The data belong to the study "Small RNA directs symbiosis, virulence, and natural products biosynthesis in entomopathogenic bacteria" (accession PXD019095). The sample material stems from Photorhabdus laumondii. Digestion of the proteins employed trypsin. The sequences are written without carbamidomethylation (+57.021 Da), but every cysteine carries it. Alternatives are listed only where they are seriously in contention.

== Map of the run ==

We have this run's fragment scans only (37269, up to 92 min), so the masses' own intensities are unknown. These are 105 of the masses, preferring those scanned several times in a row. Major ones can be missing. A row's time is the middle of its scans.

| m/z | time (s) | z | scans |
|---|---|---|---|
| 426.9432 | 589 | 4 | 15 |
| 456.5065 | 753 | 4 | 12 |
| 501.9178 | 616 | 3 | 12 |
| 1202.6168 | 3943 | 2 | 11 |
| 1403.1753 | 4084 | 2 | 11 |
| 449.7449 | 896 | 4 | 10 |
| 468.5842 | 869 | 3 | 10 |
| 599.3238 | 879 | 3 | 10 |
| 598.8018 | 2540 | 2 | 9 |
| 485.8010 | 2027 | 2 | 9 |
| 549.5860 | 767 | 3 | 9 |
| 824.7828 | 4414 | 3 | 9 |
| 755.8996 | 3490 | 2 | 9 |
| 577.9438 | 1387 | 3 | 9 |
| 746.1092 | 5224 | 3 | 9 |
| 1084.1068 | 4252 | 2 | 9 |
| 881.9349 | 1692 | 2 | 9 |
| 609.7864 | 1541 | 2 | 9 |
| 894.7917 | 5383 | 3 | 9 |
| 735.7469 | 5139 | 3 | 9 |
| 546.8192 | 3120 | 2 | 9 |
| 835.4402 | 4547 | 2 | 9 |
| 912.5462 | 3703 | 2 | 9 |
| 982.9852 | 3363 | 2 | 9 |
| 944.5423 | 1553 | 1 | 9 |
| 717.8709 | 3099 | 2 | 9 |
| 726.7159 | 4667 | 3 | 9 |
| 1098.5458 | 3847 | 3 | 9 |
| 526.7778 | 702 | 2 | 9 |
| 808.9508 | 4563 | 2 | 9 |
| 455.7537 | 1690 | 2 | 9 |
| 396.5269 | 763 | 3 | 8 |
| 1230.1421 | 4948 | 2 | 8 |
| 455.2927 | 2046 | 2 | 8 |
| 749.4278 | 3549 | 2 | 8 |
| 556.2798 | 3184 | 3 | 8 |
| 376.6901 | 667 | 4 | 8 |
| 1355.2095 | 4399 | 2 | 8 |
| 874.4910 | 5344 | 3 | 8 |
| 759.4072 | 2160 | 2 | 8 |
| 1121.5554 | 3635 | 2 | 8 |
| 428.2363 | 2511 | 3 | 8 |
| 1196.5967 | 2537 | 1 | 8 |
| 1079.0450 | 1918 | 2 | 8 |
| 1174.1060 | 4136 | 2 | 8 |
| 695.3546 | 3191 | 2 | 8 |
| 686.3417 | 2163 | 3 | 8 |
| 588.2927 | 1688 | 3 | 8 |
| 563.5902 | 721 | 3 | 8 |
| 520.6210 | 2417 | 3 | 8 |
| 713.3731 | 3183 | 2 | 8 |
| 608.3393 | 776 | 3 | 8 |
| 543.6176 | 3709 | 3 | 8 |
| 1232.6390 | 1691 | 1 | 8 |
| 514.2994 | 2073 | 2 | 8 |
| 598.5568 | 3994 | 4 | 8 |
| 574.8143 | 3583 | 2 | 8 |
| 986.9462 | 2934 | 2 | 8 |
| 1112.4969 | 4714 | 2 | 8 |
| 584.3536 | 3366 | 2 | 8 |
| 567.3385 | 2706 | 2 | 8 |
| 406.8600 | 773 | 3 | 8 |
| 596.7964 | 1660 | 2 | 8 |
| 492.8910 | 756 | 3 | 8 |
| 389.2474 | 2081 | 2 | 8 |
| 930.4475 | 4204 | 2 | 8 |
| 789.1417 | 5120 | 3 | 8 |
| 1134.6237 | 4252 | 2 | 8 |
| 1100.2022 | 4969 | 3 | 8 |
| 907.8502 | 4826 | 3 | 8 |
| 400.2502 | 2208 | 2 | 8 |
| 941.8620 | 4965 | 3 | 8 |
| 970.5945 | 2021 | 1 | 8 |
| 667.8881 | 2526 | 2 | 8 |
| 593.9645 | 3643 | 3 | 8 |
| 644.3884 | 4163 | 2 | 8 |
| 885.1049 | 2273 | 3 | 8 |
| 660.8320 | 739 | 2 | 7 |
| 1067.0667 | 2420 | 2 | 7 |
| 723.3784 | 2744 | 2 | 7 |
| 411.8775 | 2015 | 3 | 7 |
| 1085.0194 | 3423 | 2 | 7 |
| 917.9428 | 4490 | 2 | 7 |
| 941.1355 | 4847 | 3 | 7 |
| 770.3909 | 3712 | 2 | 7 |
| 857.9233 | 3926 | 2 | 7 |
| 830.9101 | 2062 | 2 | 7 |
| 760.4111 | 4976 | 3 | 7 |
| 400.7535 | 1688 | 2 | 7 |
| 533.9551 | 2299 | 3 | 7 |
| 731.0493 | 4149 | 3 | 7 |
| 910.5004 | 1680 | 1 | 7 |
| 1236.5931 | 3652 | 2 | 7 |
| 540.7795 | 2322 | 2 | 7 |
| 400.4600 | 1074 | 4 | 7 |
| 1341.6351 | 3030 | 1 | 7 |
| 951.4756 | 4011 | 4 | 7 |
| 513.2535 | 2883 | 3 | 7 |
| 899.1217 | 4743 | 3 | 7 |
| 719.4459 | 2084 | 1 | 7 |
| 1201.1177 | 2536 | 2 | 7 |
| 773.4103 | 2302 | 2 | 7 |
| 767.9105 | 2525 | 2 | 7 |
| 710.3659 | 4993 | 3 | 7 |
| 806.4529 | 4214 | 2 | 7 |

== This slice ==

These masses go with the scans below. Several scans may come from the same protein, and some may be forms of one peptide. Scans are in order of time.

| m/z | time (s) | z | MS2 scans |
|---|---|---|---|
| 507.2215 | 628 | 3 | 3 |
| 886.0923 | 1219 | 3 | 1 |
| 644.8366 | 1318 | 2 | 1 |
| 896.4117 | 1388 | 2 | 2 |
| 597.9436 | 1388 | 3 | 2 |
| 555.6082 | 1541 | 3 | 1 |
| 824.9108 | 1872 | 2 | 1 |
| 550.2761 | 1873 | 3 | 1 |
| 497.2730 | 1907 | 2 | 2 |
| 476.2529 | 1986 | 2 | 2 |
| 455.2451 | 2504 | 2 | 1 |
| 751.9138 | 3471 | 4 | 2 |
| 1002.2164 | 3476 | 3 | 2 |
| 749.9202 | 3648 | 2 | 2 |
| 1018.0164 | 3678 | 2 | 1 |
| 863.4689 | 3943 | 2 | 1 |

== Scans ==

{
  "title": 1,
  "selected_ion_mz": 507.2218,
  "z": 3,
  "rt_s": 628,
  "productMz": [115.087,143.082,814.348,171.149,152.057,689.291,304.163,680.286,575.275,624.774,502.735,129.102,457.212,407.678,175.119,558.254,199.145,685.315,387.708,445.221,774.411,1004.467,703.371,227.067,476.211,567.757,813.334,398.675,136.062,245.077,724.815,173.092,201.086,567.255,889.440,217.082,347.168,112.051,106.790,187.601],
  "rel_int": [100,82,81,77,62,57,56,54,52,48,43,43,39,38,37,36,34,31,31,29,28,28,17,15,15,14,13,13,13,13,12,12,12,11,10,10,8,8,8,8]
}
What each peak is: -
Suggested sequence: none found

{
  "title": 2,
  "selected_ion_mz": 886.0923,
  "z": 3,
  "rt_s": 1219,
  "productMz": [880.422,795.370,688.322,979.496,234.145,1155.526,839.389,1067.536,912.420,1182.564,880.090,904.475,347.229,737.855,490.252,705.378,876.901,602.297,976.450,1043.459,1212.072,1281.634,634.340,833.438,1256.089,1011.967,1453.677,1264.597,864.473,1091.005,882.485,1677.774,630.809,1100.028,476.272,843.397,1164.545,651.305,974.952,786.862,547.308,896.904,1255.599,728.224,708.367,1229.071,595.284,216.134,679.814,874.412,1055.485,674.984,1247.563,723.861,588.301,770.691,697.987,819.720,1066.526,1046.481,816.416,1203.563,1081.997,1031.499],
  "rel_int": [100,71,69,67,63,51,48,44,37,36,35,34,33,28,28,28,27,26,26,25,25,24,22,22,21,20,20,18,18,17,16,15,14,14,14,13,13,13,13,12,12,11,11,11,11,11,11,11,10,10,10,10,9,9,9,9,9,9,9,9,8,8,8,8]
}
What each peak is:
ion	m/z
y(2)	234.145
y(3)	347.229
y(4)	476.272
y(5)	547.308
y(6)	634.340
y(7)	705.378
y(8)	833.438
y(9)	904.475
y(10)	1067.536
y(11)	1182.564
y(12)	1281.634
y(14)	1453.677
y(16)	1677.774
y(16)^2+	839.389
y(17)^2+	896.904
y(18)^2+	974.952
y(19)^2+	1031.499
y(20)^2+	1100.028
y(21)^2+	1164.545
y(22)^2+	1229.071
y(22)^3+	819.720
y(23)^2+	1264.597
y(23)^3+	843.397
b(5)	595.284
b(6)	708.367
b(7)	864.473
b(8)	979.496
b(8)^2+	490.252
b(9)	1066.526
b(10)^2+	602.297
b(11)^2+	630.809
b(12)^2+	688.322
b(13)^2+	737.855
b(14)^2+	795.370
b(15)^2+	876.901
b(16)^2+	912.420
b(17)^2+	976.450
b(18)^2+	1011.967
b(19)^2+	1055.485
b(20)^2+	1091.005
b(21)^2+	1155.526
b(22)^2+	1212.072
y(2)-18	216.134
y(8)-17	816.416
b(12)-17^2+	679.814
b(14)-17^2+	786.862
b(19)-18^2+	1046.481
b(20)-18^2+	1081.997
precursor-18^3+	880.090
precursor-17^3+	880.422
Suggested sequence: KAEEHIRN[Deamidated]SHGDVDYAQASAELSK (90%)
Protein: ATP synthase epsilon chain (atpC, Q7NA95)

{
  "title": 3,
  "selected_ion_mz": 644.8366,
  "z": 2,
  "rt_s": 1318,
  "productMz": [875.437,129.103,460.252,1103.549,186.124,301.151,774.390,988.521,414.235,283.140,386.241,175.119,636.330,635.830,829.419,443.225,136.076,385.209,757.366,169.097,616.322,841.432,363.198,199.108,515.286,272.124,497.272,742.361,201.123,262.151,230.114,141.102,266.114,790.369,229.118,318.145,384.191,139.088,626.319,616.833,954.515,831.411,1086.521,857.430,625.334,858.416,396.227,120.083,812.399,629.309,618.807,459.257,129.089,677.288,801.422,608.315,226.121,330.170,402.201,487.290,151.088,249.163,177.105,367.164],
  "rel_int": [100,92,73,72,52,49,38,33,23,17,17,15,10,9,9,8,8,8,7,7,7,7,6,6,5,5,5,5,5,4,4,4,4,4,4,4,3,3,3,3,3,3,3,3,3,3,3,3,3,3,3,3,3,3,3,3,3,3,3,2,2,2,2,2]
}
What each peak is:
ion	m/z
y(1)	175.119
y(2)	262.151
y(3)	363.198
y(4)	460.252
y(6)	774.390
y(7)	875.437
y(8)	988.521
y(9)	1103.549
y(10)^2+	616.322
b(2)	186.124
b(3)	301.151
b(4)	414.235
b(5)	515.286
b(7)	829.419
y(4)-17	443.225
y(5)-17	629.309
y(6)-17	757.366
y(7)-18	857.430
y(7)-17	858.416
y(9)-17	1086.521
b(2)-17	169.097
b(3)-18	283.140
b(4)-18	396.227
b(5)-18	497.272
b(6)-18	625.334
b(6)-17	626.319
b(7)-17	812.399
a(4)	386.241
a(5)	487.290
a(7)	801.422
precursor-18^2+	635.830
internal-PT	199.108
internal-DI-28	201.123
internal-DI	229.118
internal-TQ	230.114
internal-DIT	330.170
y(10)^2+ isotope	616.833
precursor-18^2+ isotope	636.330
Suggested sequence: GKDITQWPTSR (99%)
Protein: High-affinity branched-chain amino acid transport ATP-binding protein (livF, A0A6L9JNE1)

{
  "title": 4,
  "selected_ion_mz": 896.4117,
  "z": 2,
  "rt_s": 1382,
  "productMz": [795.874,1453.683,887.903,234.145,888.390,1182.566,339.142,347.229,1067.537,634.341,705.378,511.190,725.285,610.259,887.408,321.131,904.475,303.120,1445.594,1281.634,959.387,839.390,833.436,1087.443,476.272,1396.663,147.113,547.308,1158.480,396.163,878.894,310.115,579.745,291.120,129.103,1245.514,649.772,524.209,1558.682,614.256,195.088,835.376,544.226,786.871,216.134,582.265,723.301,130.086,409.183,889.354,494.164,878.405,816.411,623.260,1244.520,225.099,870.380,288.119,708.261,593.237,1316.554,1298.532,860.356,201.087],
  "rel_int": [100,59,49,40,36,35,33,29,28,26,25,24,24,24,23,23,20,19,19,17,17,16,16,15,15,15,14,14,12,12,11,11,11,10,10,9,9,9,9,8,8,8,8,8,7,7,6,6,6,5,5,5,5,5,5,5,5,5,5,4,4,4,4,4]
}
Compared with scan 2, the neutral mass is about 864.45 Da lighter. Recurring here: that scan's y(7), y(8), y(9), y(10), y(11), y(12), y(14) and y(16)^2+. Moved by the same mass, divided by the ion's charge: scan 2's b(17)^2+ to 544.226 (b(10)^2+ here), b(18)^2+ to 579.745 (b(11)^2+ here), b(19)^2+ to 623.260 (b(12)^2+ here), b(21)^2+ to 723.301 (b(14)^2+ here).
What each peak is:
ion	m/z
y(1)	147.113
y(2)	234.145
y(3)	347.229
y(4)	476.272
y(5)	547.308
y(6)	634.341
y(7)	705.378
y(8)	833.436
y(9)	904.475
y(10)	1067.537
y(11)	1182.566
y(12)	1281.634
y(13)	1396.663
y(14)	1453.683
y(15)^2+	795.874
y(16)^2+	839.390
b(3)	339.142
b(4)	396.163
b(5)	511.190
b(6)	610.259
b(7)	725.285
b(9)	959.387
b(10)	1087.443
b(10)^2+	544.226
b(11)	1158.480
b(11)^2+	579.745
b(12)	1245.514
b(12)^2+	623.260
b(13)	1316.554
b(14)	1445.594
b(14)^2+	723.301
b(15)	1558.682
y(1)-18	129.103
y(1)-17	130.086
y(2)-18	216.134
y(8)-17	816.411
y(15)-18^2+	786.871
b(3)-18	321.131
b(5)-17	494.164
b(6)-17	593.237
b(7)-17	708.261
b(12)-18^2+	614.256
b(13)-18	1298.532
b(13)-18^2+	649.772
a(6)	582.265
precursor-18^2+	887.408
precursor-17^2+	887.903
internal-HG	195.088
internal-AE	201.087
internal-SH	225.099
internal-SAE	288.119
internal-HGD	310.115
internal-HGDV	409.183
precursor-17^2+ isotope	888.390
Suggested sequence: NSHGDVDYAQASAELSK (99%)
Protein: ATP synthase epsilon chain (atpC, Q7NA95)

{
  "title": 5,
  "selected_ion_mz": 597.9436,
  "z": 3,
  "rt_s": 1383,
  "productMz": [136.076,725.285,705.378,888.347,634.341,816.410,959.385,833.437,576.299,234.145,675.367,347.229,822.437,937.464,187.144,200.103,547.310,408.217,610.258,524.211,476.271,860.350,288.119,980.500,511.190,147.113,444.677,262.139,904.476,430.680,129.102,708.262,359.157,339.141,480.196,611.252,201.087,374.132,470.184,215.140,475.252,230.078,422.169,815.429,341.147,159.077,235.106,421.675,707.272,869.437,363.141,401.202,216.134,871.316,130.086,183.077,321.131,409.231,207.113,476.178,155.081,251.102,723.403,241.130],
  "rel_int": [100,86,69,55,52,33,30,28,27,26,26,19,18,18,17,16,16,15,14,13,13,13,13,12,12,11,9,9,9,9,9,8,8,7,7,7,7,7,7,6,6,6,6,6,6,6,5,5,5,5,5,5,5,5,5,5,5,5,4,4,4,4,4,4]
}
Same neutral mass as scan 4, at another charge and at about the same time. The peaks in common include scan 4's y(2), y(3), y(4), y(5), y(6), y(7), y(8) and y(9).
What each peak is:
ion	m/z
y(1)	147.113
y(2)	234.145
y(3)	347.229
y(4)	476.271
y(5)	547.310
y(6)	634.341
y(7)	705.378
y(8)	833.437
y(9)	904.476
b(3)	339.141
b(5)	511.190
b(6)	610.258
b(7)	725.285
b(8)	888.347
b(8)^2+	444.677
b(9)	959.385
b(9)^2+	480.196
y(1)-18	129.102
y(1)-17	130.086
y(2)-18	216.134
y(8)-18	815.429
y(8)-17	816.410
y(8)-18^2+	408.217
b(3)-18	321.131
b(7)-18	707.272
b(7)-17	708.262
b(8)-17	871.316
a(8)	860.350
internal-AS	159.077
internal-AE-18	183.077
internal-AQ	200.103
internal-AE	201.087
internal-YA-28	207.113
internal-YA	235.106
internal-SAE	288.119
internal-ASAE	359.157
internal-SAEL	401.202
imm(Y)	136.076
b(6) isotope	611.252
Suggested sequence: NSHGDVDYAQASAELSK (99%)
Protein: ATP synthase epsilon chain (atpC, Q7NA95)

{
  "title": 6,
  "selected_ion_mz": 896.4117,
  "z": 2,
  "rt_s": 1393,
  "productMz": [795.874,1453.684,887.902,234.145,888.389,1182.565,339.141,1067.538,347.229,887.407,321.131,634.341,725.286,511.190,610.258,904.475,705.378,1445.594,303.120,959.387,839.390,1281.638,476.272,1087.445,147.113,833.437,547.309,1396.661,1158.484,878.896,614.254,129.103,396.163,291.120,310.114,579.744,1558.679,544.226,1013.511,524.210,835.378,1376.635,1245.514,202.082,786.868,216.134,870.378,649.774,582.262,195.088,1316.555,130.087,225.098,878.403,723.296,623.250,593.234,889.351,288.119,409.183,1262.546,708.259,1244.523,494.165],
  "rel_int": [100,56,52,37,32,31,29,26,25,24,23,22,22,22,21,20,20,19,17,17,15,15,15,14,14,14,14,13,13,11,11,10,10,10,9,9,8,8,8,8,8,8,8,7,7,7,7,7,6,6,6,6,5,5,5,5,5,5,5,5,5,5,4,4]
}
Same precursor as scan 4 and at about the same time. The peaks in common include scan 4's y(9), y(10), y(11), y(12), y(13), y(14), y(15)^2+ and y(16)^2+.
What each peak is:
ion	m/z
y(1)	147.113
y(2)	234.145
y(3)	347.229
y(4)	476.272
y(5)	547.309
y(6)	634.341
y(7)	705.378
y(8)	833.437
y(9)	904.475
y(10)	1067.538
y(11)	1182.565
y(12)	1281.638
y(13)	1396.661
y(14)	1453.684
y(15)^2+	795.874
y(16)^2+	839.390
b(2)	202.082
b(3)	339.141
b(4)	396.163
b(5)	511.190
b(6)	610.258
b(7)	725.286
b(9)	959.387
b(10)	1087.445
b(10)^2+	544.226
b(11)	1158.484
b(11)^2+	579.744
b(12)	1245.514
b(13)	1316.555
b(14)	1445.594
b(14)^2+	723.296
b(15)	1558.679
y(1)-18	129.103
y(1)-17	130.087
y(2)-18	216.134
y(15)-18^2+	786.868
b(3)-18	321.131
b(5)-17	494.165
b(6)-17	593.234
b(7)-17	708.259
b(12)-18^2+	614.254
b(13)-18^2+	649.774
a(6)	582.262
precursor-18^2+	887.407
precursor-17^2+	887.902
internal-HG	195.088
internal-SH	225.098
internal-SAE	288.119
internal-HGD	310.114
internal-HGDV	409.183
precursor-17^2+ isotope	888.389
Suggested sequence: NSHGDVDYAQASAELSK (99%)
Protein: ATP synthase epsilon chain (atpC, Q7NA95)

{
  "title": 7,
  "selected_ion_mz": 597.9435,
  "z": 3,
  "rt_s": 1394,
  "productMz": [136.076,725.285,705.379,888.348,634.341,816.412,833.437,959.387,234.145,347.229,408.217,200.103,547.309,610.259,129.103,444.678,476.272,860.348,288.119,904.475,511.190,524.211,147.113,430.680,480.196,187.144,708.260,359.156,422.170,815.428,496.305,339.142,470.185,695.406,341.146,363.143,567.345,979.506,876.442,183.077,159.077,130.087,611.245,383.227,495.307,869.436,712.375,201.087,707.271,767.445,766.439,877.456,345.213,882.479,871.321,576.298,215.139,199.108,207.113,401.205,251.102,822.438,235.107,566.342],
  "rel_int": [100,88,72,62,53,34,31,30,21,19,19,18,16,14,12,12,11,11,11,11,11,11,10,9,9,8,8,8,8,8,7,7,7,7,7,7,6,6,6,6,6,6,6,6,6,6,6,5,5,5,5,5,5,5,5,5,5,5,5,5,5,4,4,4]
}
Same neutral mass as scan 4, at another charge and at about the same time. Recurring here: that scan's y(2), y(3), y(4), y(5), y(6), y(7), y(8) and y(9).
What each peak is:
ion	m/z
y(1)	147.113
y(2)	234.145
y(3)	347.229
y(4)	476.272
y(5)	547.309
y(6)	634.341
y(7)	705.379
y(8)	833.437
y(9)	904.475
b(3)	339.142
b(5)	511.190
b(6)	610.259
b(7)	725.285
b(7)^2+	363.143
b(8)	888.348
b(8)^2+	444.678
b(9)	959.387
b(9)^2+	480.196
y(1)-18	129.103
y(1)-17	130.087
y(8)-18	815.428
y(8)-17	816.412
y(8)-18^2+	408.217
b(7)-18	707.271
b(7)-17	708.260
b(8)-17	871.321
a(8)	860.348
internal-AS	159.077
internal-AE-18	183.077
internal-AQ	200.103
internal-AE	201.087
internal-YA-28	207.113
internal-YA	235.107
internal-SAE	288.119
internal-ASAE	359.156
internal-SAEL	401.205
imm(Y)	136.076
Suggested sequence: NSHGDVDYAQASAELSK (99%)
Protein: ATP synthase epsilon chain (atpC, Q7NA95)

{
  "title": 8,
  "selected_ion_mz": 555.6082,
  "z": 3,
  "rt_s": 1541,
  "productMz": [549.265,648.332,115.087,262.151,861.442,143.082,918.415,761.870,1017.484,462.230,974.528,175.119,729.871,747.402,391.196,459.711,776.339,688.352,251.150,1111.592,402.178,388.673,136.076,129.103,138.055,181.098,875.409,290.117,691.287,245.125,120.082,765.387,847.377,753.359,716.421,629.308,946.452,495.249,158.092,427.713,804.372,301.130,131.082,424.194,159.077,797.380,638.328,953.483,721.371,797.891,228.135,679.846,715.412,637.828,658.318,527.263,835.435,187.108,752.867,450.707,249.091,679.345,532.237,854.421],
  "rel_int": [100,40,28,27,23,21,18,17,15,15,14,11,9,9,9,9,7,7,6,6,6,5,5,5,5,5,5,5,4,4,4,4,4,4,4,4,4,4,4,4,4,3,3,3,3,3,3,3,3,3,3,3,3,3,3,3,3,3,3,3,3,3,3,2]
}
What each peak is:
ion	m/z
y(1)	175.119
y(2)	262.151
y(3)	391.196
y(4)	462.230
y(5)	549.265
y(6)	648.332
y(7)	747.402
y(8)	861.442
y(9)	974.528
y(10)	1111.592
y(12)^2+	688.352
y(13)^2+	761.870
b(2)	143.082
b(3)	290.117
b(6)	691.287
b(7)	804.372
b(8)	918.415
b(8)^2+	459.711
b(9)	1017.484
y(1)-17	158.092
y(2)-17	245.125
y(5)-17	532.237
y(12)-18^2+	679.345
y(12)-17^2+	679.846
y(13)-64^2+	729.871
y(13)-18^2+	752.867
y(13)-17^2+	753.359
b(8)-64	854.421
b(8)-18^2+	450.707
b(9)-64	953.483
a(2)	115.087
internal-SA-28	131.082
internal-SA	159.077
internal-VS	187.108
internal-LN	228.135
internal-M[Oxidation]T	249.091
internal-HL	251.150
internal-YH	301.130
internal-TYH	402.178
imm(Y)	136.076
Suggested sequence: AAM[Oxidation]TYHLNVVSAESR (99%)
Protein: ATP synthase epsilon chain (atpC, Q7NA95)

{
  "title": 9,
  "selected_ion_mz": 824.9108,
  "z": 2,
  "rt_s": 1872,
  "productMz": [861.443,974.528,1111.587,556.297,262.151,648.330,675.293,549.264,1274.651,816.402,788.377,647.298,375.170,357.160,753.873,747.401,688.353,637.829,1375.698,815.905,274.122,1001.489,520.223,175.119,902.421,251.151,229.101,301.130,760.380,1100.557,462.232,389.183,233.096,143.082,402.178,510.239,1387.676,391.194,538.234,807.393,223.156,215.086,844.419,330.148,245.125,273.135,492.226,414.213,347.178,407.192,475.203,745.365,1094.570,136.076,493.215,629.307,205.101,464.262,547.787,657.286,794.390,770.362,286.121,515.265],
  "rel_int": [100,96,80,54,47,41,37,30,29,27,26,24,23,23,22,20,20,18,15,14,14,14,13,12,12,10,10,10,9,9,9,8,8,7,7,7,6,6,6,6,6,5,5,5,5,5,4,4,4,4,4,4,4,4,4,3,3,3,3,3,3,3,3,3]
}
Relative to scan 8, this peptide measures about 16.00 Da lighter. The peaks in common include scan 8's y(4), y(5), y(6), y(7), y(8), y(9), y(10) and y(12)^2+. Moved by the same mass: scan 8's b(3) to 274.122, b(6) to 675.293, b(7) to 788.377, b(8) to 902.421, b(9) to 1001.489.
What each peak is:
ion	m/z
y(1)	175.119
y(2)	262.151
y(3)	391.194
y(4)	462.232
y(5)	549.264
y(6)	648.330
y(7)	747.401
y(8)	861.443
y(9)	974.528
y(10)	1111.587
y(10)^2+	556.297
y(11)	1274.651
y(11)^2+	637.829
y(12)	1375.698
y(12)^2+	688.353
y(13)^2+	753.873
b(2)	143.082
b(3)	274.122
b(4)	375.170
b(5)	538.234
b(6)	675.293
b(7)	788.377
b(8)	902.421
b(9)	1001.489
b(10)	1100.557
b(13)	1387.676
y(2)-17	245.125
y(8)-17	844.419
y(10)-17	1094.570
y(10)-17^2+	547.787
y(13)-17^2+	745.365
b(4)-18	357.160
b(5)-18	520.223
b(6)-18	657.286
b(7)-18	770.362
a(4)	347.178
a(5)	510.239
a(6)	647.298
a(7)	760.380
precursor-18^2+	815.905
precursor-17^2+	816.402
internal-MT-28	205.101
internal-MT-18	215.086
internal-HL-28	223.156
internal-MT	233.096
internal-HL	251.151
internal-YH-28	273.135
internal-YH	301.130
internal-TYH	402.178
internal-YHL	414.213
internal-HLNV	464.262
internal-TYHL	515.265
imm(Y)	136.076
Suggested sequence: AAMTYHLNVVSAESR (99%)
Protein: ATP synthase epsilon chain (atpC, Q7NA95)

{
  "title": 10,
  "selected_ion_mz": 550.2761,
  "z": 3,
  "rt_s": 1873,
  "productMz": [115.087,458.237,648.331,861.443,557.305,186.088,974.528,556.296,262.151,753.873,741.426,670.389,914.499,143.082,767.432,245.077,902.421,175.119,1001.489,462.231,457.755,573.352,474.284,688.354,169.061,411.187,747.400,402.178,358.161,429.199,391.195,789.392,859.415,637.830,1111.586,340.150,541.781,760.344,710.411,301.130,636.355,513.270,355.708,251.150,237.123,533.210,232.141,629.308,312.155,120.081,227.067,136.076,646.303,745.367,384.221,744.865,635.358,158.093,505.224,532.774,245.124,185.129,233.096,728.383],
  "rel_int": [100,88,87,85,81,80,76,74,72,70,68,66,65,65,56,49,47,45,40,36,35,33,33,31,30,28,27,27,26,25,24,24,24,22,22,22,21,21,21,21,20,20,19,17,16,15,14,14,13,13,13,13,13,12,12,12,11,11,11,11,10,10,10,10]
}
The same neutral mass as scan 9, in a different charge state and at about the same time. The peaks in common include scan 9's y(7), y(8), y(9), y(10), y(10)^2+, y(11)^2+, y(12)^2+ and y(13)^2+.
What each peak is:
ion	m/z
y(1)	175.119
y(2)	262.151
y(3)	391.195
y(4)	462.231
y(6)	648.331
y(7)	747.400
y(8)	861.443
y(9)	974.528
y(10)	1111.586
y(10)^2+	556.296
y(11)^2+	637.830
y(12)^2+	688.354
y(13)^2+	753.873
y(14)^2+	789.392
b(2)	143.082
b(8)	902.421
b(9)	1001.489
y(1)-17	158.093
y(2)-17	245.124
y(13)-18^2+	744.865
y(13)-17^2+	745.367
b(10)-18^2+	541.781
a(2)	115.087
internal-MT	233.096
internal-HL	251.150
internal-YH	301.130
internal-TYH	402.178
imm(Y)	136.076
Suggested sequence: AAMTYHLNVVSAESR (99%)
Protein: ATP synthase epsilon chain (atpC, Q7NA95)
Likely co-fragmented peptide: GQFGHVWLR (2+, m/z 550.29): b(2) 186.088, y(3) 474.284, y(4) 573.352, y(5) 710.411, y(6) 767.432, y(7) 914.499

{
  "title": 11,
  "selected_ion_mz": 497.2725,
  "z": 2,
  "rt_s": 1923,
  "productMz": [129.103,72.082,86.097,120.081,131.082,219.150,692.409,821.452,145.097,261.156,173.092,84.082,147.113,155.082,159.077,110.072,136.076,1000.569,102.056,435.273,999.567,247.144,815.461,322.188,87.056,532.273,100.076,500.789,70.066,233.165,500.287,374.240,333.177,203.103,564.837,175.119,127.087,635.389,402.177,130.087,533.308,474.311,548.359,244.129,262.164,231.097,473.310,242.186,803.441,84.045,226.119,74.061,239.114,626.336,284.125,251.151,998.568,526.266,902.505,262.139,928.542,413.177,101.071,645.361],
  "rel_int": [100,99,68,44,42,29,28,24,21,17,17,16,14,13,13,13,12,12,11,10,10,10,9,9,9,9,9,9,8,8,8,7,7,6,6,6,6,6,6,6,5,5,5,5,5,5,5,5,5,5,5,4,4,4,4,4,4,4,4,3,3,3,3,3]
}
What each peak is:
ion	m/z
y(1)	175.119
y(2)	322.188
y(3)	435.273
y(4)	548.359
y(5)	635.389
y(6)	692.409
y(7)	821.452
b(2)	173.092
y(7)-18	803.441
b(2)-18	155.082
b(3)-18	284.125
a(2)	145.097
internal-IIF	374.240
imm(T)	74.061
imm(E-18)	84.045
imm(L/I)	86.097
imm(E)	102.056
imm(F)	120.081
Suggested sequence: ATEGSIIFR (99%)
Protein: High-affinity branched-chain amino acid transport ATP-binding protein (livF, A0A6L9JNE1)

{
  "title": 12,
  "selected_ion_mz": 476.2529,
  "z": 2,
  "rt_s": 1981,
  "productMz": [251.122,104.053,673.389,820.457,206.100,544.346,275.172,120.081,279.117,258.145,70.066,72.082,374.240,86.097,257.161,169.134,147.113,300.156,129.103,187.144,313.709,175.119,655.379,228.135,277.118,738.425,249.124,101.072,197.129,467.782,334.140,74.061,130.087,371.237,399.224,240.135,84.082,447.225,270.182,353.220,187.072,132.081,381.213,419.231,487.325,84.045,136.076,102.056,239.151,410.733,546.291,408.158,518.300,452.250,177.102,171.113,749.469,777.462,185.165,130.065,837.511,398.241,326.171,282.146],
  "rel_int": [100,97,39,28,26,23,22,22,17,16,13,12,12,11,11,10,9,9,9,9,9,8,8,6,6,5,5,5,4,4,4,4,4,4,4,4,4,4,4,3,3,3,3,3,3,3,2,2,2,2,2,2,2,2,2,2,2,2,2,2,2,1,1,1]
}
What each peak is:
ion	m/z
y(1)	147.113
y(2)	275.172
y(3)	374.240
y(4)	487.325
y(5)	544.346
y(6)	673.389
y(7)	820.457
y(7)^2+	410.733
b(2)	279.117
b(3)	408.158
y(1)-18	129.103
y(1)-17	130.087
y(2)-18	257.161
y(2)-17	258.145
y(6)-18	655.379
a(2)	251.122
internal-GL	171.113
internal-EG	187.072
internal-VQ	228.135
internal-FE-28	249.124
internal-GLV	270.182
internal-FE	277.118
internal-EGL-18	282.146
internal-EGL	300.156
internal-FEG	334.140
internal-GLVQ	398.241
internal-EGLV	399.224
internal-FEGL	447.225
imm(V)	72.082
imm(E-18)	84.045
imm(K-17)	84.082
imm(L/I)	86.097
imm(Q)	101.072
imm(E)	102.056
imm(M)	104.053
imm(F)	120.081
Suggested sequence: MFEGLVQK (99%)
Protein: ATP synthase epsilon chain (atpC, Q7NA95)

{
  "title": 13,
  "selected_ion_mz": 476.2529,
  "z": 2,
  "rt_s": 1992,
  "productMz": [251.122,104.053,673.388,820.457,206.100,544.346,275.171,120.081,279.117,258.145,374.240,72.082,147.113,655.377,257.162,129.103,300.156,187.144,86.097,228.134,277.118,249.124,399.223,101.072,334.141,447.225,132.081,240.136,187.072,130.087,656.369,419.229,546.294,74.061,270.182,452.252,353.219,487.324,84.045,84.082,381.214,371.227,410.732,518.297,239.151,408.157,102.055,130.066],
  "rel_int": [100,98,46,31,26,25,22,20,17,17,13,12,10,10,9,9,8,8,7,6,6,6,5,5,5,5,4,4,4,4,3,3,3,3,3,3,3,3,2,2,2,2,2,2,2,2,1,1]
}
Same precursor as scan 12 and at about the same time. The peaks in common include scan 12's y(1), y(2), y(3), y(4), y(5), y(6), y(7) and y(7)^2+.
What each peak is:
ion	m/z
y(1)	147.113
y(2)	275.171
y(3)	374.240
y(4)	487.324
y(5)	544.346
y(6)	673.388
y(7)	820.457
y(7)^2+	410.732
b(2)	279.117
b(3)	408.157
y(1)-18	129.103
y(1)-17	130.087
y(2)-18	257.162
y(2)-17	258.145
y(6)-18	655.377
a(2)	251.122
internal-EG	187.072
internal-VQ	228.134
internal-FE-28	249.124
internal-GLV	270.182
internal-FE	277.118
internal-EGL	300.156
internal-FEG	334.141
internal-EGLV	399.223
internal-FEGL	447.225
imm(V)	72.082
imm(E-18)	84.045
imm(K-17)	84.082
imm(L/I)	86.097
imm(Q)	101.072
imm(E)	102.055
imm(M)	104.053
imm(F)	120.081
y(6)-18 isotope	656.369
Suggested sequence: MFEGLVQK (99%)
Protein: ATP synthase epsilon chain (atpC, Q7NA95)

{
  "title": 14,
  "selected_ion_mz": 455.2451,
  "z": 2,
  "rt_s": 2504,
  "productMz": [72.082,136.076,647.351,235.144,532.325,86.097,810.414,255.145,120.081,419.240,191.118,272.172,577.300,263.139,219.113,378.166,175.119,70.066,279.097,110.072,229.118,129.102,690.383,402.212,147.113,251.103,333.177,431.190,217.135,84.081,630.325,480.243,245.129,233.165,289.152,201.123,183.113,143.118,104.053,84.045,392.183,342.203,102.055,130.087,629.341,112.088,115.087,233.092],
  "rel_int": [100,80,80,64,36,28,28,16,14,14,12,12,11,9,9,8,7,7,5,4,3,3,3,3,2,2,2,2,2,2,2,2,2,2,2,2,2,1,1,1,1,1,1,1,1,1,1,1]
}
What each peak is:
ion	m/z
y(1)	175.119
y(2)	272.172
y(3)	419.240
y(4)	532.325
y(5)	647.351
y(6)	810.414
b(2)	263.139
b(3)	378.166
y(2)-17	255.145
y(3)-17	402.212
y(5)-18	629.341
y(5)-17	630.325
b(2)-18	245.129
a(2)	235.144
internal-DL-28	201.123
internal-DL	229.118
internal-YD-28	251.103
internal-YD	279.097
internal-YDL	392.183
imm(P)	70.066
imm(V)	72.082
imm(L/I)	86.097
imm(R-17)	112.088
imm(F)	120.081
imm(Y)	136.076
Suggested sequence: VYDLFPR (99%)
Protein: High-affinity branched-chain amino acid transport ATP-binding protein (livF, A0A6L9JNE1)

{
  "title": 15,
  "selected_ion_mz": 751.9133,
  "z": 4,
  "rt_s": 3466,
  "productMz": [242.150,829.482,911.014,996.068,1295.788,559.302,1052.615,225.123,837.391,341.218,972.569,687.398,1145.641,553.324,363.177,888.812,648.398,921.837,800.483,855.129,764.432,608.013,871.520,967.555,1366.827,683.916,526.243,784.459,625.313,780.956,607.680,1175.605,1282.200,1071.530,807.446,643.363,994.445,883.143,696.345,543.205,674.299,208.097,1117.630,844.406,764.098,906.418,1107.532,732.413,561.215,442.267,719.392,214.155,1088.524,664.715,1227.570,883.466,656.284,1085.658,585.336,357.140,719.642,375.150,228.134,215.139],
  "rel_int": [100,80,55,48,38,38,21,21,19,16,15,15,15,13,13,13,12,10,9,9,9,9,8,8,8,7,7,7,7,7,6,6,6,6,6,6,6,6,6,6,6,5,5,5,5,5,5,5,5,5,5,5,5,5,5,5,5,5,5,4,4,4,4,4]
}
What each peak is:
ion	m/z
y(5)	559.302
y(6)	687.398
y(7)	800.483
y(8)	871.520
y(9)	972.569
y(10)	1085.658
y(12)	1295.788
y(12)^2+	648.398
y(13)	1366.827
y(13)^2+	683.916
y(15)^2+	780.956
y(16)^2+	829.482
y(16)^3+	553.324
y(17)^2+	911.014
y(17)^3+	607.680
y(18)^2+	967.555
y(19)^2+	996.068
y(20)^2+	1052.615
y(22)^2+	1145.641
y(22)^3+	764.098
y(25)^2+	1282.200
y(25)^3+	855.129
y(26)^3+	888.812
y(27)^3+	921.837
b(2)	242.150
b(3)	341.218
b(4)	442.267
b(11)	1071.530
b(2)-17	225.123
a(2)	214.155
internal-LT	215.139
internal-QV	228.134
internal-PGHA	363.177
internal-TGSE	375.150
y(17)^3+ isotope	608.013
y(22)^3+ isotope	764.432
Suggested sequence: IQVTGSEGELGIYPGHAPLLTAIKPGMVR (99%)
Protein: ATP synthase epsilon chain (atpC, Q7NA95)

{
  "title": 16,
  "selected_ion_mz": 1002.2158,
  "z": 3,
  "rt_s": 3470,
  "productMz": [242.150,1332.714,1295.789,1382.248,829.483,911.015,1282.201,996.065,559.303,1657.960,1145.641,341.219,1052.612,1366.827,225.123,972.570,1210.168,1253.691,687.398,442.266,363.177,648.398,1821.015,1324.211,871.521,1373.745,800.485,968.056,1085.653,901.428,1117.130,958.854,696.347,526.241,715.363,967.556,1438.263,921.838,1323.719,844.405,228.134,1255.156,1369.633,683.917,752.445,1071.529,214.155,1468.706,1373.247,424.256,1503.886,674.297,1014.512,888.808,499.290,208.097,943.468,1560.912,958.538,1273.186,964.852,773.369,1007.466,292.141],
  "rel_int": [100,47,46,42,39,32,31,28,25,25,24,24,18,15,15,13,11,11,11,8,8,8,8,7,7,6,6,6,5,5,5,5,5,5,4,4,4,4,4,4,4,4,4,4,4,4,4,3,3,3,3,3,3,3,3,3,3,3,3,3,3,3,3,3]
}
Same neutral mass as scan 15, at another charge and at about the same time. Shared peaks include scan 15's y(17)^2+, y(18)^2+, y(19)^2+, y(20)^2+, y(22)^2+, y(25)^2+, y(26)^3+ and y(27)^3+.
What each peak is:
ion	m/z
y(5)	559.303
y(6)	687.398
y(7)	800.485
y(8)	871.521
y(9)	972.570
y(10)	1085.653
y(12)	1295.789
y(12)^2+	648.398
y(13)	1366.827
y(13)^2+	683.917
y(14)	1503.886
y(14)^2+	752.445
y(15)	1560.912
y(16)	1657.960
y(16)^2+	829.483
y(17)	1821.015
y(17)^2+	911.015
y(18)^2+	967.556
y(19)^2+	996.065
y(20)^2+	1052.612
y(21)^2+	1117.130
y(22)^2+	1145.641
y(23)^2+	1210.168
y(24)^2+	1253.691
y(25)^2+	1282.201
y(26)^2+	1332.714
y(26)^3+	888.808
y(27)^2+	1382.248
y(27)^3+	921.838
b(2)	242.150
b(3)	341.219
b(4)	442.266
b(5)	499.290
b(7)	715.363
b(9)	901.428
b(10)	1014.512
b(11)	1071.529
y(25)-18^2+	1273.186
y(26)-18^2+	1323.719
y(26)-17^2+	1324.211
y(27)-18^2+	1373.247
y(27)-17^2+	1373.745
b(2)-17	225.123
b(4)-18	424.256
a(2)	214.155
internal-QV	228.134
internal-PGH	292.141
internal-PGHA	363.177
y(18)^2+ isotope	968.056
Suggested sequence: IQVTGSEGELGIYPGHAPLLTAIKPGMVR (99%)
Protein: ATP synthase epsilon chain (atpC, Q7NA95)

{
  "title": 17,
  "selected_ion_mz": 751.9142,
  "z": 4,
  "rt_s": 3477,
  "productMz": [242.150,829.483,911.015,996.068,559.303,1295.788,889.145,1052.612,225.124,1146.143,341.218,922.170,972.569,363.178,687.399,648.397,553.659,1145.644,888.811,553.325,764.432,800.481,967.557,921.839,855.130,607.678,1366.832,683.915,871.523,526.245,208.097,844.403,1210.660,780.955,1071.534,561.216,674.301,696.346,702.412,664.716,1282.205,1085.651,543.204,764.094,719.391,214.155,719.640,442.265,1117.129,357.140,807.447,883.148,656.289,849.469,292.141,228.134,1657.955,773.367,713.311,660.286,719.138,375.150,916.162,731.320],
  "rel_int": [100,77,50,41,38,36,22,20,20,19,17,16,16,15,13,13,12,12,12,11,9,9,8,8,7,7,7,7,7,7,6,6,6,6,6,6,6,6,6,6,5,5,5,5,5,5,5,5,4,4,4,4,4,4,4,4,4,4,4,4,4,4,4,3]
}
Same neutral mass as scan 16, at another charge and at about the same time. Shared peaks include that scan's y(17)^2+, y(18)^2+, y(19)^2+, y(20)^2+, y(21)^2+, y(22)^2+, y(26)^3+ and y(27)^3+.
What each peak is:
ion	m/z
y(5)	559.303
y(6)	687.399
y(7)	800.481
y(8)	871.523
y(9)	972.569
y(10)	1085.651
y(12)	1295.788
y(12)^2+	648.397
y(13)	1366.832
y(13)^2+	683.915
y(15)^2+	780.955
y(16)	1657.955
y(16)^2+	829.483
y(16)^3+	553.325
y(17)^2+	911.015
y(17)^3+	607.678
y(18)^2+	967.557
y(19)^2+	996.068
y(20)^2+	1052.612
y(21)^2+	1117.129
y(22)^2+	1145.644
y(22)^3+	764.094
y(25)^3+	855.130
y(26)^3+	888.811
y(27)^3+	921.839
b(2)	242.150
b(3)	341.218
b(4)	442.265
b(11)	1071.534
b(2)-17	225.124
a(2)	214.155
internal-QV	228.134
internal-PGH	292.141
internal-PGHA	363.178
internal-TGSE	375.150
y(16)^3+ isotope	553.659
y(22)^3+ isotope	764.432
y(26)^3+ isotope	889.145
y(27)^3+ isotope	922.170
y(22)^2+ isotope	1146.143
Suggested sequence: IQVTGSEGELGIYPGHAPLLTAIKPGMVR (99%)
Protein: ATP synthase epsilon chain (atpC, Q7NA95)

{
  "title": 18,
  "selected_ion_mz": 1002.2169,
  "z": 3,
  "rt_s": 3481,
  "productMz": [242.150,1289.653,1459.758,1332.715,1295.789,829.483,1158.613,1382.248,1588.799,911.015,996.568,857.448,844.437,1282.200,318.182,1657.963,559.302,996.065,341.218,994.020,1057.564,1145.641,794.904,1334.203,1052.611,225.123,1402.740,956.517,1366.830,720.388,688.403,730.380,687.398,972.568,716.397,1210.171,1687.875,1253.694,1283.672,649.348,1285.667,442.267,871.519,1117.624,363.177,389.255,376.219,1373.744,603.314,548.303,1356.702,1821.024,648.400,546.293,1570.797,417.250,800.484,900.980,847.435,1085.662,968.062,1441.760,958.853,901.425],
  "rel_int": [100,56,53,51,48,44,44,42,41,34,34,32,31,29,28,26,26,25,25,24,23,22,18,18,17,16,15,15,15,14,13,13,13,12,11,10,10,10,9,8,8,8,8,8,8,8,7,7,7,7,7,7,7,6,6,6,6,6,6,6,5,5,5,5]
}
The same neutral mass as scan 17, at another charge and at about the same time. Shared peaks include that scan's y(12)^2+, y(13), y(16), y(16)^2+, y(17)^2+, y(19)^2+, y(20)^2+ and y(22)^2+.
What each peak is:
ion	m/z
y(5)	559.302
y(6)	687.398
y(7)	800.484
y(8)	871.519
y(9)	972.568
y(10)	1085.662
y(12)	1295.789
y(12)^2+	648.400
y(13)	1366.830
y(16)	1657.963
y(16)^2+	829.483
y(17)	1821.024
y(17)^2+	911.015
y(19)^2+	996.065
y(20)^2+	1052.611
y(22)^2+	1145.641
y(23)^2+	1210.171
y(25)^2+	1282.200
y(26)^2+	1332.715
y(27)^2+	1382.248
b(2)	242.150
b(3)	341.218
b(4)	442.267
b(9)	901.425
y(27)-17^2+	1373.744
b(2)-17	225.123
internal-PGHA	363.177
y(19)^2+ isotope	996.568
Suggested sequence: IQVTGSEGELGIYPGHAPLLTAIKPGMVR (99%)
Protein: ATP synthase epsilon chain (atpC, Q7NA95)
Likely co-fragmented peptide: FGIVEGLMTTVHATTATQK (2+, m/z 1003.03): b(3) 318.182, y(3) 376.219, b(4) 417.250, b(5) 546.293, y(5) 548.303, b(6) 603.314, y(6) 649.348, b(7) 716.397, y(7) 720.388, b(8) 847.435, y(8) 857.448, y(9) 956.517, y(10) 1057.564, y(11) 1158.613, b(12) 1285.667, y(12) 1289.653, b(13) 1356.702, y(13) 1402.740, y(14) 1459.758, y(15) 1588.799, y(16) 1687.875

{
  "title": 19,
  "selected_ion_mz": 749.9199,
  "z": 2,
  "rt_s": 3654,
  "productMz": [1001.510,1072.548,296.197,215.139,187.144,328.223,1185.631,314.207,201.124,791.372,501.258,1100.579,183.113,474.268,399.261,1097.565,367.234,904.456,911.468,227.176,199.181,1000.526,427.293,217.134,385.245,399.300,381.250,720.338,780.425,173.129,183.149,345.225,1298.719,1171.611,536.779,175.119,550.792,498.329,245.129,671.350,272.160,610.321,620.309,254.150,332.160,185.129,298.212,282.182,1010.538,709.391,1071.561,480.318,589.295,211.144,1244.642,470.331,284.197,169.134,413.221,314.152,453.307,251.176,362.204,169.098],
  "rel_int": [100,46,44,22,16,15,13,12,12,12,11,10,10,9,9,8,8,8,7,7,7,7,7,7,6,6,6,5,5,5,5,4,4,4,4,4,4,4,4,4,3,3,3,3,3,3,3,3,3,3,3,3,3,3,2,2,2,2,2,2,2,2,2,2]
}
What each peak is:
ion	m/z
y(4)	620.309
y(7)	904.456
y(8)	1001.510
y(8)^2+	501.258
y(9)	1100.579
y(9)^2+	550.792
y(10)	1171.611
b(2)	215.139
b(3)	328.223
b(4)	399.261
b(5)	498.329
b(4)-18	381.250
b(5)-18	480.318
a(2)	187.144
a(5)	470.331
internal-LAV	284.197
internal-LLA	298.212
Suggested sequence: TLLAVPNAVYFYK (65%); TLLAPVNAVYFYK (5%)
The order of two neighbouring residues is in doubt.
Likely co-fragmented peptide: ASPFSVMAVTFTNK (2+, m/z 750.38): y(3) 362.204, b(6) 589.295, y(5) 610.321, y(6) 709.391, b(7) 720.338, y(7) 780.425, b(8) 791.372, y(8) 911.468, y(9) 1010.538, y(10) 1097.565, y(11) 1244.642

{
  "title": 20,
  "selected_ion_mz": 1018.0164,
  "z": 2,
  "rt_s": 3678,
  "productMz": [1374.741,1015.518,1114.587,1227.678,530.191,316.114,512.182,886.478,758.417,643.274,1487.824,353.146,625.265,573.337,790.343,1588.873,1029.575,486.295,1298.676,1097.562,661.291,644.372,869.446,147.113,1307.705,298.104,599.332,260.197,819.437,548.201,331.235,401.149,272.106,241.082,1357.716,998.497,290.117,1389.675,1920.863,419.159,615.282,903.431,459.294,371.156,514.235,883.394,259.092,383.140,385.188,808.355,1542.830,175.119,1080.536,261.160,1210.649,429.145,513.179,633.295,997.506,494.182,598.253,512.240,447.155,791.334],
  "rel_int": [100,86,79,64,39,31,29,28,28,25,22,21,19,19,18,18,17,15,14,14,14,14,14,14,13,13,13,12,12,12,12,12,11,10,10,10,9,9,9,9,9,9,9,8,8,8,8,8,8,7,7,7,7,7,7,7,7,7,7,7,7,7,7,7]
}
What each peak is:
ion	m/z
y(1)	147.113
y(2)	260.197
y(3)	331.235
y(4)	459.294
y(5)	573.337
y(6)	644.372
y(7)	758.417
y(8)	886.478
y(9)	1015.518
y(10)	1114.587
y(11)	1227.678
y(12)	1374.741
y(13)	1487.824
y(14)	1588.873
b(2)	259.092
b(3)	316.114
b(4)	447.155
b(5)	548.201
b(6)	661.291
b(7)	808.355
y(8)-17	869.446
y(9)-18	997.506
y(9)-17	998.497
y(10)-17	1097.562
y(11)-17	1210.649
y(12)-17	1357.716
b(2)-18	241.082
b(3)-18	298.104
b(4)-18	429.145
b(5)-18	530.191
b(6)-18	643.274
b(7)-18	790.343
b(8)-18	903.431
a(4)	419.159
a(6)	633.295
internal-IF	261.160
internal-GMT-18	272.106
internal-GMT	290.117
internal-ANQA	385.188
b(7)-18 isotope	791.334
Suggested sequence: EEGMTIFLVEQNANQALK (99%)
Protein: High-affinity branched-chain amino acid transport ATP-binding protein (livF, A0A6L9JNE1)

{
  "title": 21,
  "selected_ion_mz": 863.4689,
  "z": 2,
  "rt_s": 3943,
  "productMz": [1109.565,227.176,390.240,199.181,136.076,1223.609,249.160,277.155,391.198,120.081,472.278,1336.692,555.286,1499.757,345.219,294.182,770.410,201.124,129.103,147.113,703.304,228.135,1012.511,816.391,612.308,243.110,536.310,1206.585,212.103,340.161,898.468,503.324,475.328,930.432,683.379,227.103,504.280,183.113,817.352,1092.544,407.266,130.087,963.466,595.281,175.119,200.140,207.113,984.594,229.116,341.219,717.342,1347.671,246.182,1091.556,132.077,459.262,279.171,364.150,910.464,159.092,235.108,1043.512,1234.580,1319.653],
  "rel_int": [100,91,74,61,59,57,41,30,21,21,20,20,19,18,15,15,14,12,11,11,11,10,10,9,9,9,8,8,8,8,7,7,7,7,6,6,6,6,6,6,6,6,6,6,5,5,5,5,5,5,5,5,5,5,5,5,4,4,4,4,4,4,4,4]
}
What each peak is:
ion	m/z
y(1)	147.113
y(2)	294.182
y(3)	407.266
y(4)	536.310
y(5)	683.379
y(6)	770.410
y(7)	898.468
y(8)	1012.511
y(9)	1109.565
y(9)^2+	555.286
y(10)	1223.609
y(10)^2+	612.308
y(11)	1336.692
y(12)	1499.757
b(2)	227.176
b(3)	390.240
b(4)	503.324
y(1)-18	129.103
y(1)-17	130.087
y(2)-17	277.155
y(9)-18	1091.556
y(9)-17	1092.544
y(10)-17	1206.585
a(2)	199.181
a(4)	475.328
internal-IN-28	200.140
internal-SF-28	207.113
internal-NP	212.103
internal-IN	228.135
internal-SF	235.108
internal-NQ	243.110
internal-PNQ	340.161
internal-SFE	364.150
internal-YIN	391.198
internal-IYIN	504.280
internal-PNQSFE	703.304
imm(F)	120.081
imm(Y)	136.076
Suggested sequence: IIYINPNQSFEIFK (99%)
Protein: Uncharacterized protein (GPY51_10665, A0A6L9JJG3)

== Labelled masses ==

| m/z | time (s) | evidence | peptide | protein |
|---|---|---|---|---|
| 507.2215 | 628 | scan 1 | not assigned | - |
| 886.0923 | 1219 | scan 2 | KAEEHIRN[Deamidated]SHGDVDYAQASAELSK | atpC |
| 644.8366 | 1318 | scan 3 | GKDITQWPTSR | livF |
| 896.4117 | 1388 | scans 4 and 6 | NSHGDVDYAQASAELSK | atpC |
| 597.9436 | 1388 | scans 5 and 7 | NSHGDVDYAQASAELSK | atpC |
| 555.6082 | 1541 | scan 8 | AAM[Oxidation]TYHLNVVSAESR | atpC |
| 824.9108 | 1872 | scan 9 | AAMTYHLNVVSAESR | atpC |
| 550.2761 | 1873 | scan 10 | AAMTYHLNVVSAESR | atpC |
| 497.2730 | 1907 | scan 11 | ATEGSIIFR | livF |
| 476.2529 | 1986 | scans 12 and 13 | MFEGLVQK | atpC |
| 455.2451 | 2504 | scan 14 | VYDLFPR | livF |
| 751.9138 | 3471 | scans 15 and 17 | IQVTGSEGELGIYPGHAPLLTAIKPGMVR | atpC |
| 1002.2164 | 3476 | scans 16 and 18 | IQVTGSEGELGIYPGHAPLLTAIKPGMVR | atpC |
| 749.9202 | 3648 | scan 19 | TLLAVPNAVYFYK (uncertain) | - |
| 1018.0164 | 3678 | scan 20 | EEGMTIFLVEQNANQALK | livF |
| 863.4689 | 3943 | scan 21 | IIYINPNQSFEIFK | Uncharacterized protein (A0A6L9JJG3) |

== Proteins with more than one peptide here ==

- Scans 2, 4, 5, 6, 7, 8, 9, 10, 12, 13, 15, 16, 17 and 18: 5 peptides of ATP synthase epsilon chain (atpC, Q7NA95). These scans cover residues 2-53 and 102-125 of its 140 residues.
- Scans 3, 11, 14 and 20: 4 peptides of High-affinity branched-chain amino acid transport ATP-binding protein (livF, A0A6L9JNE1). These scans cover residues 53-72, 116-122 and 181-198 of its 233 residues.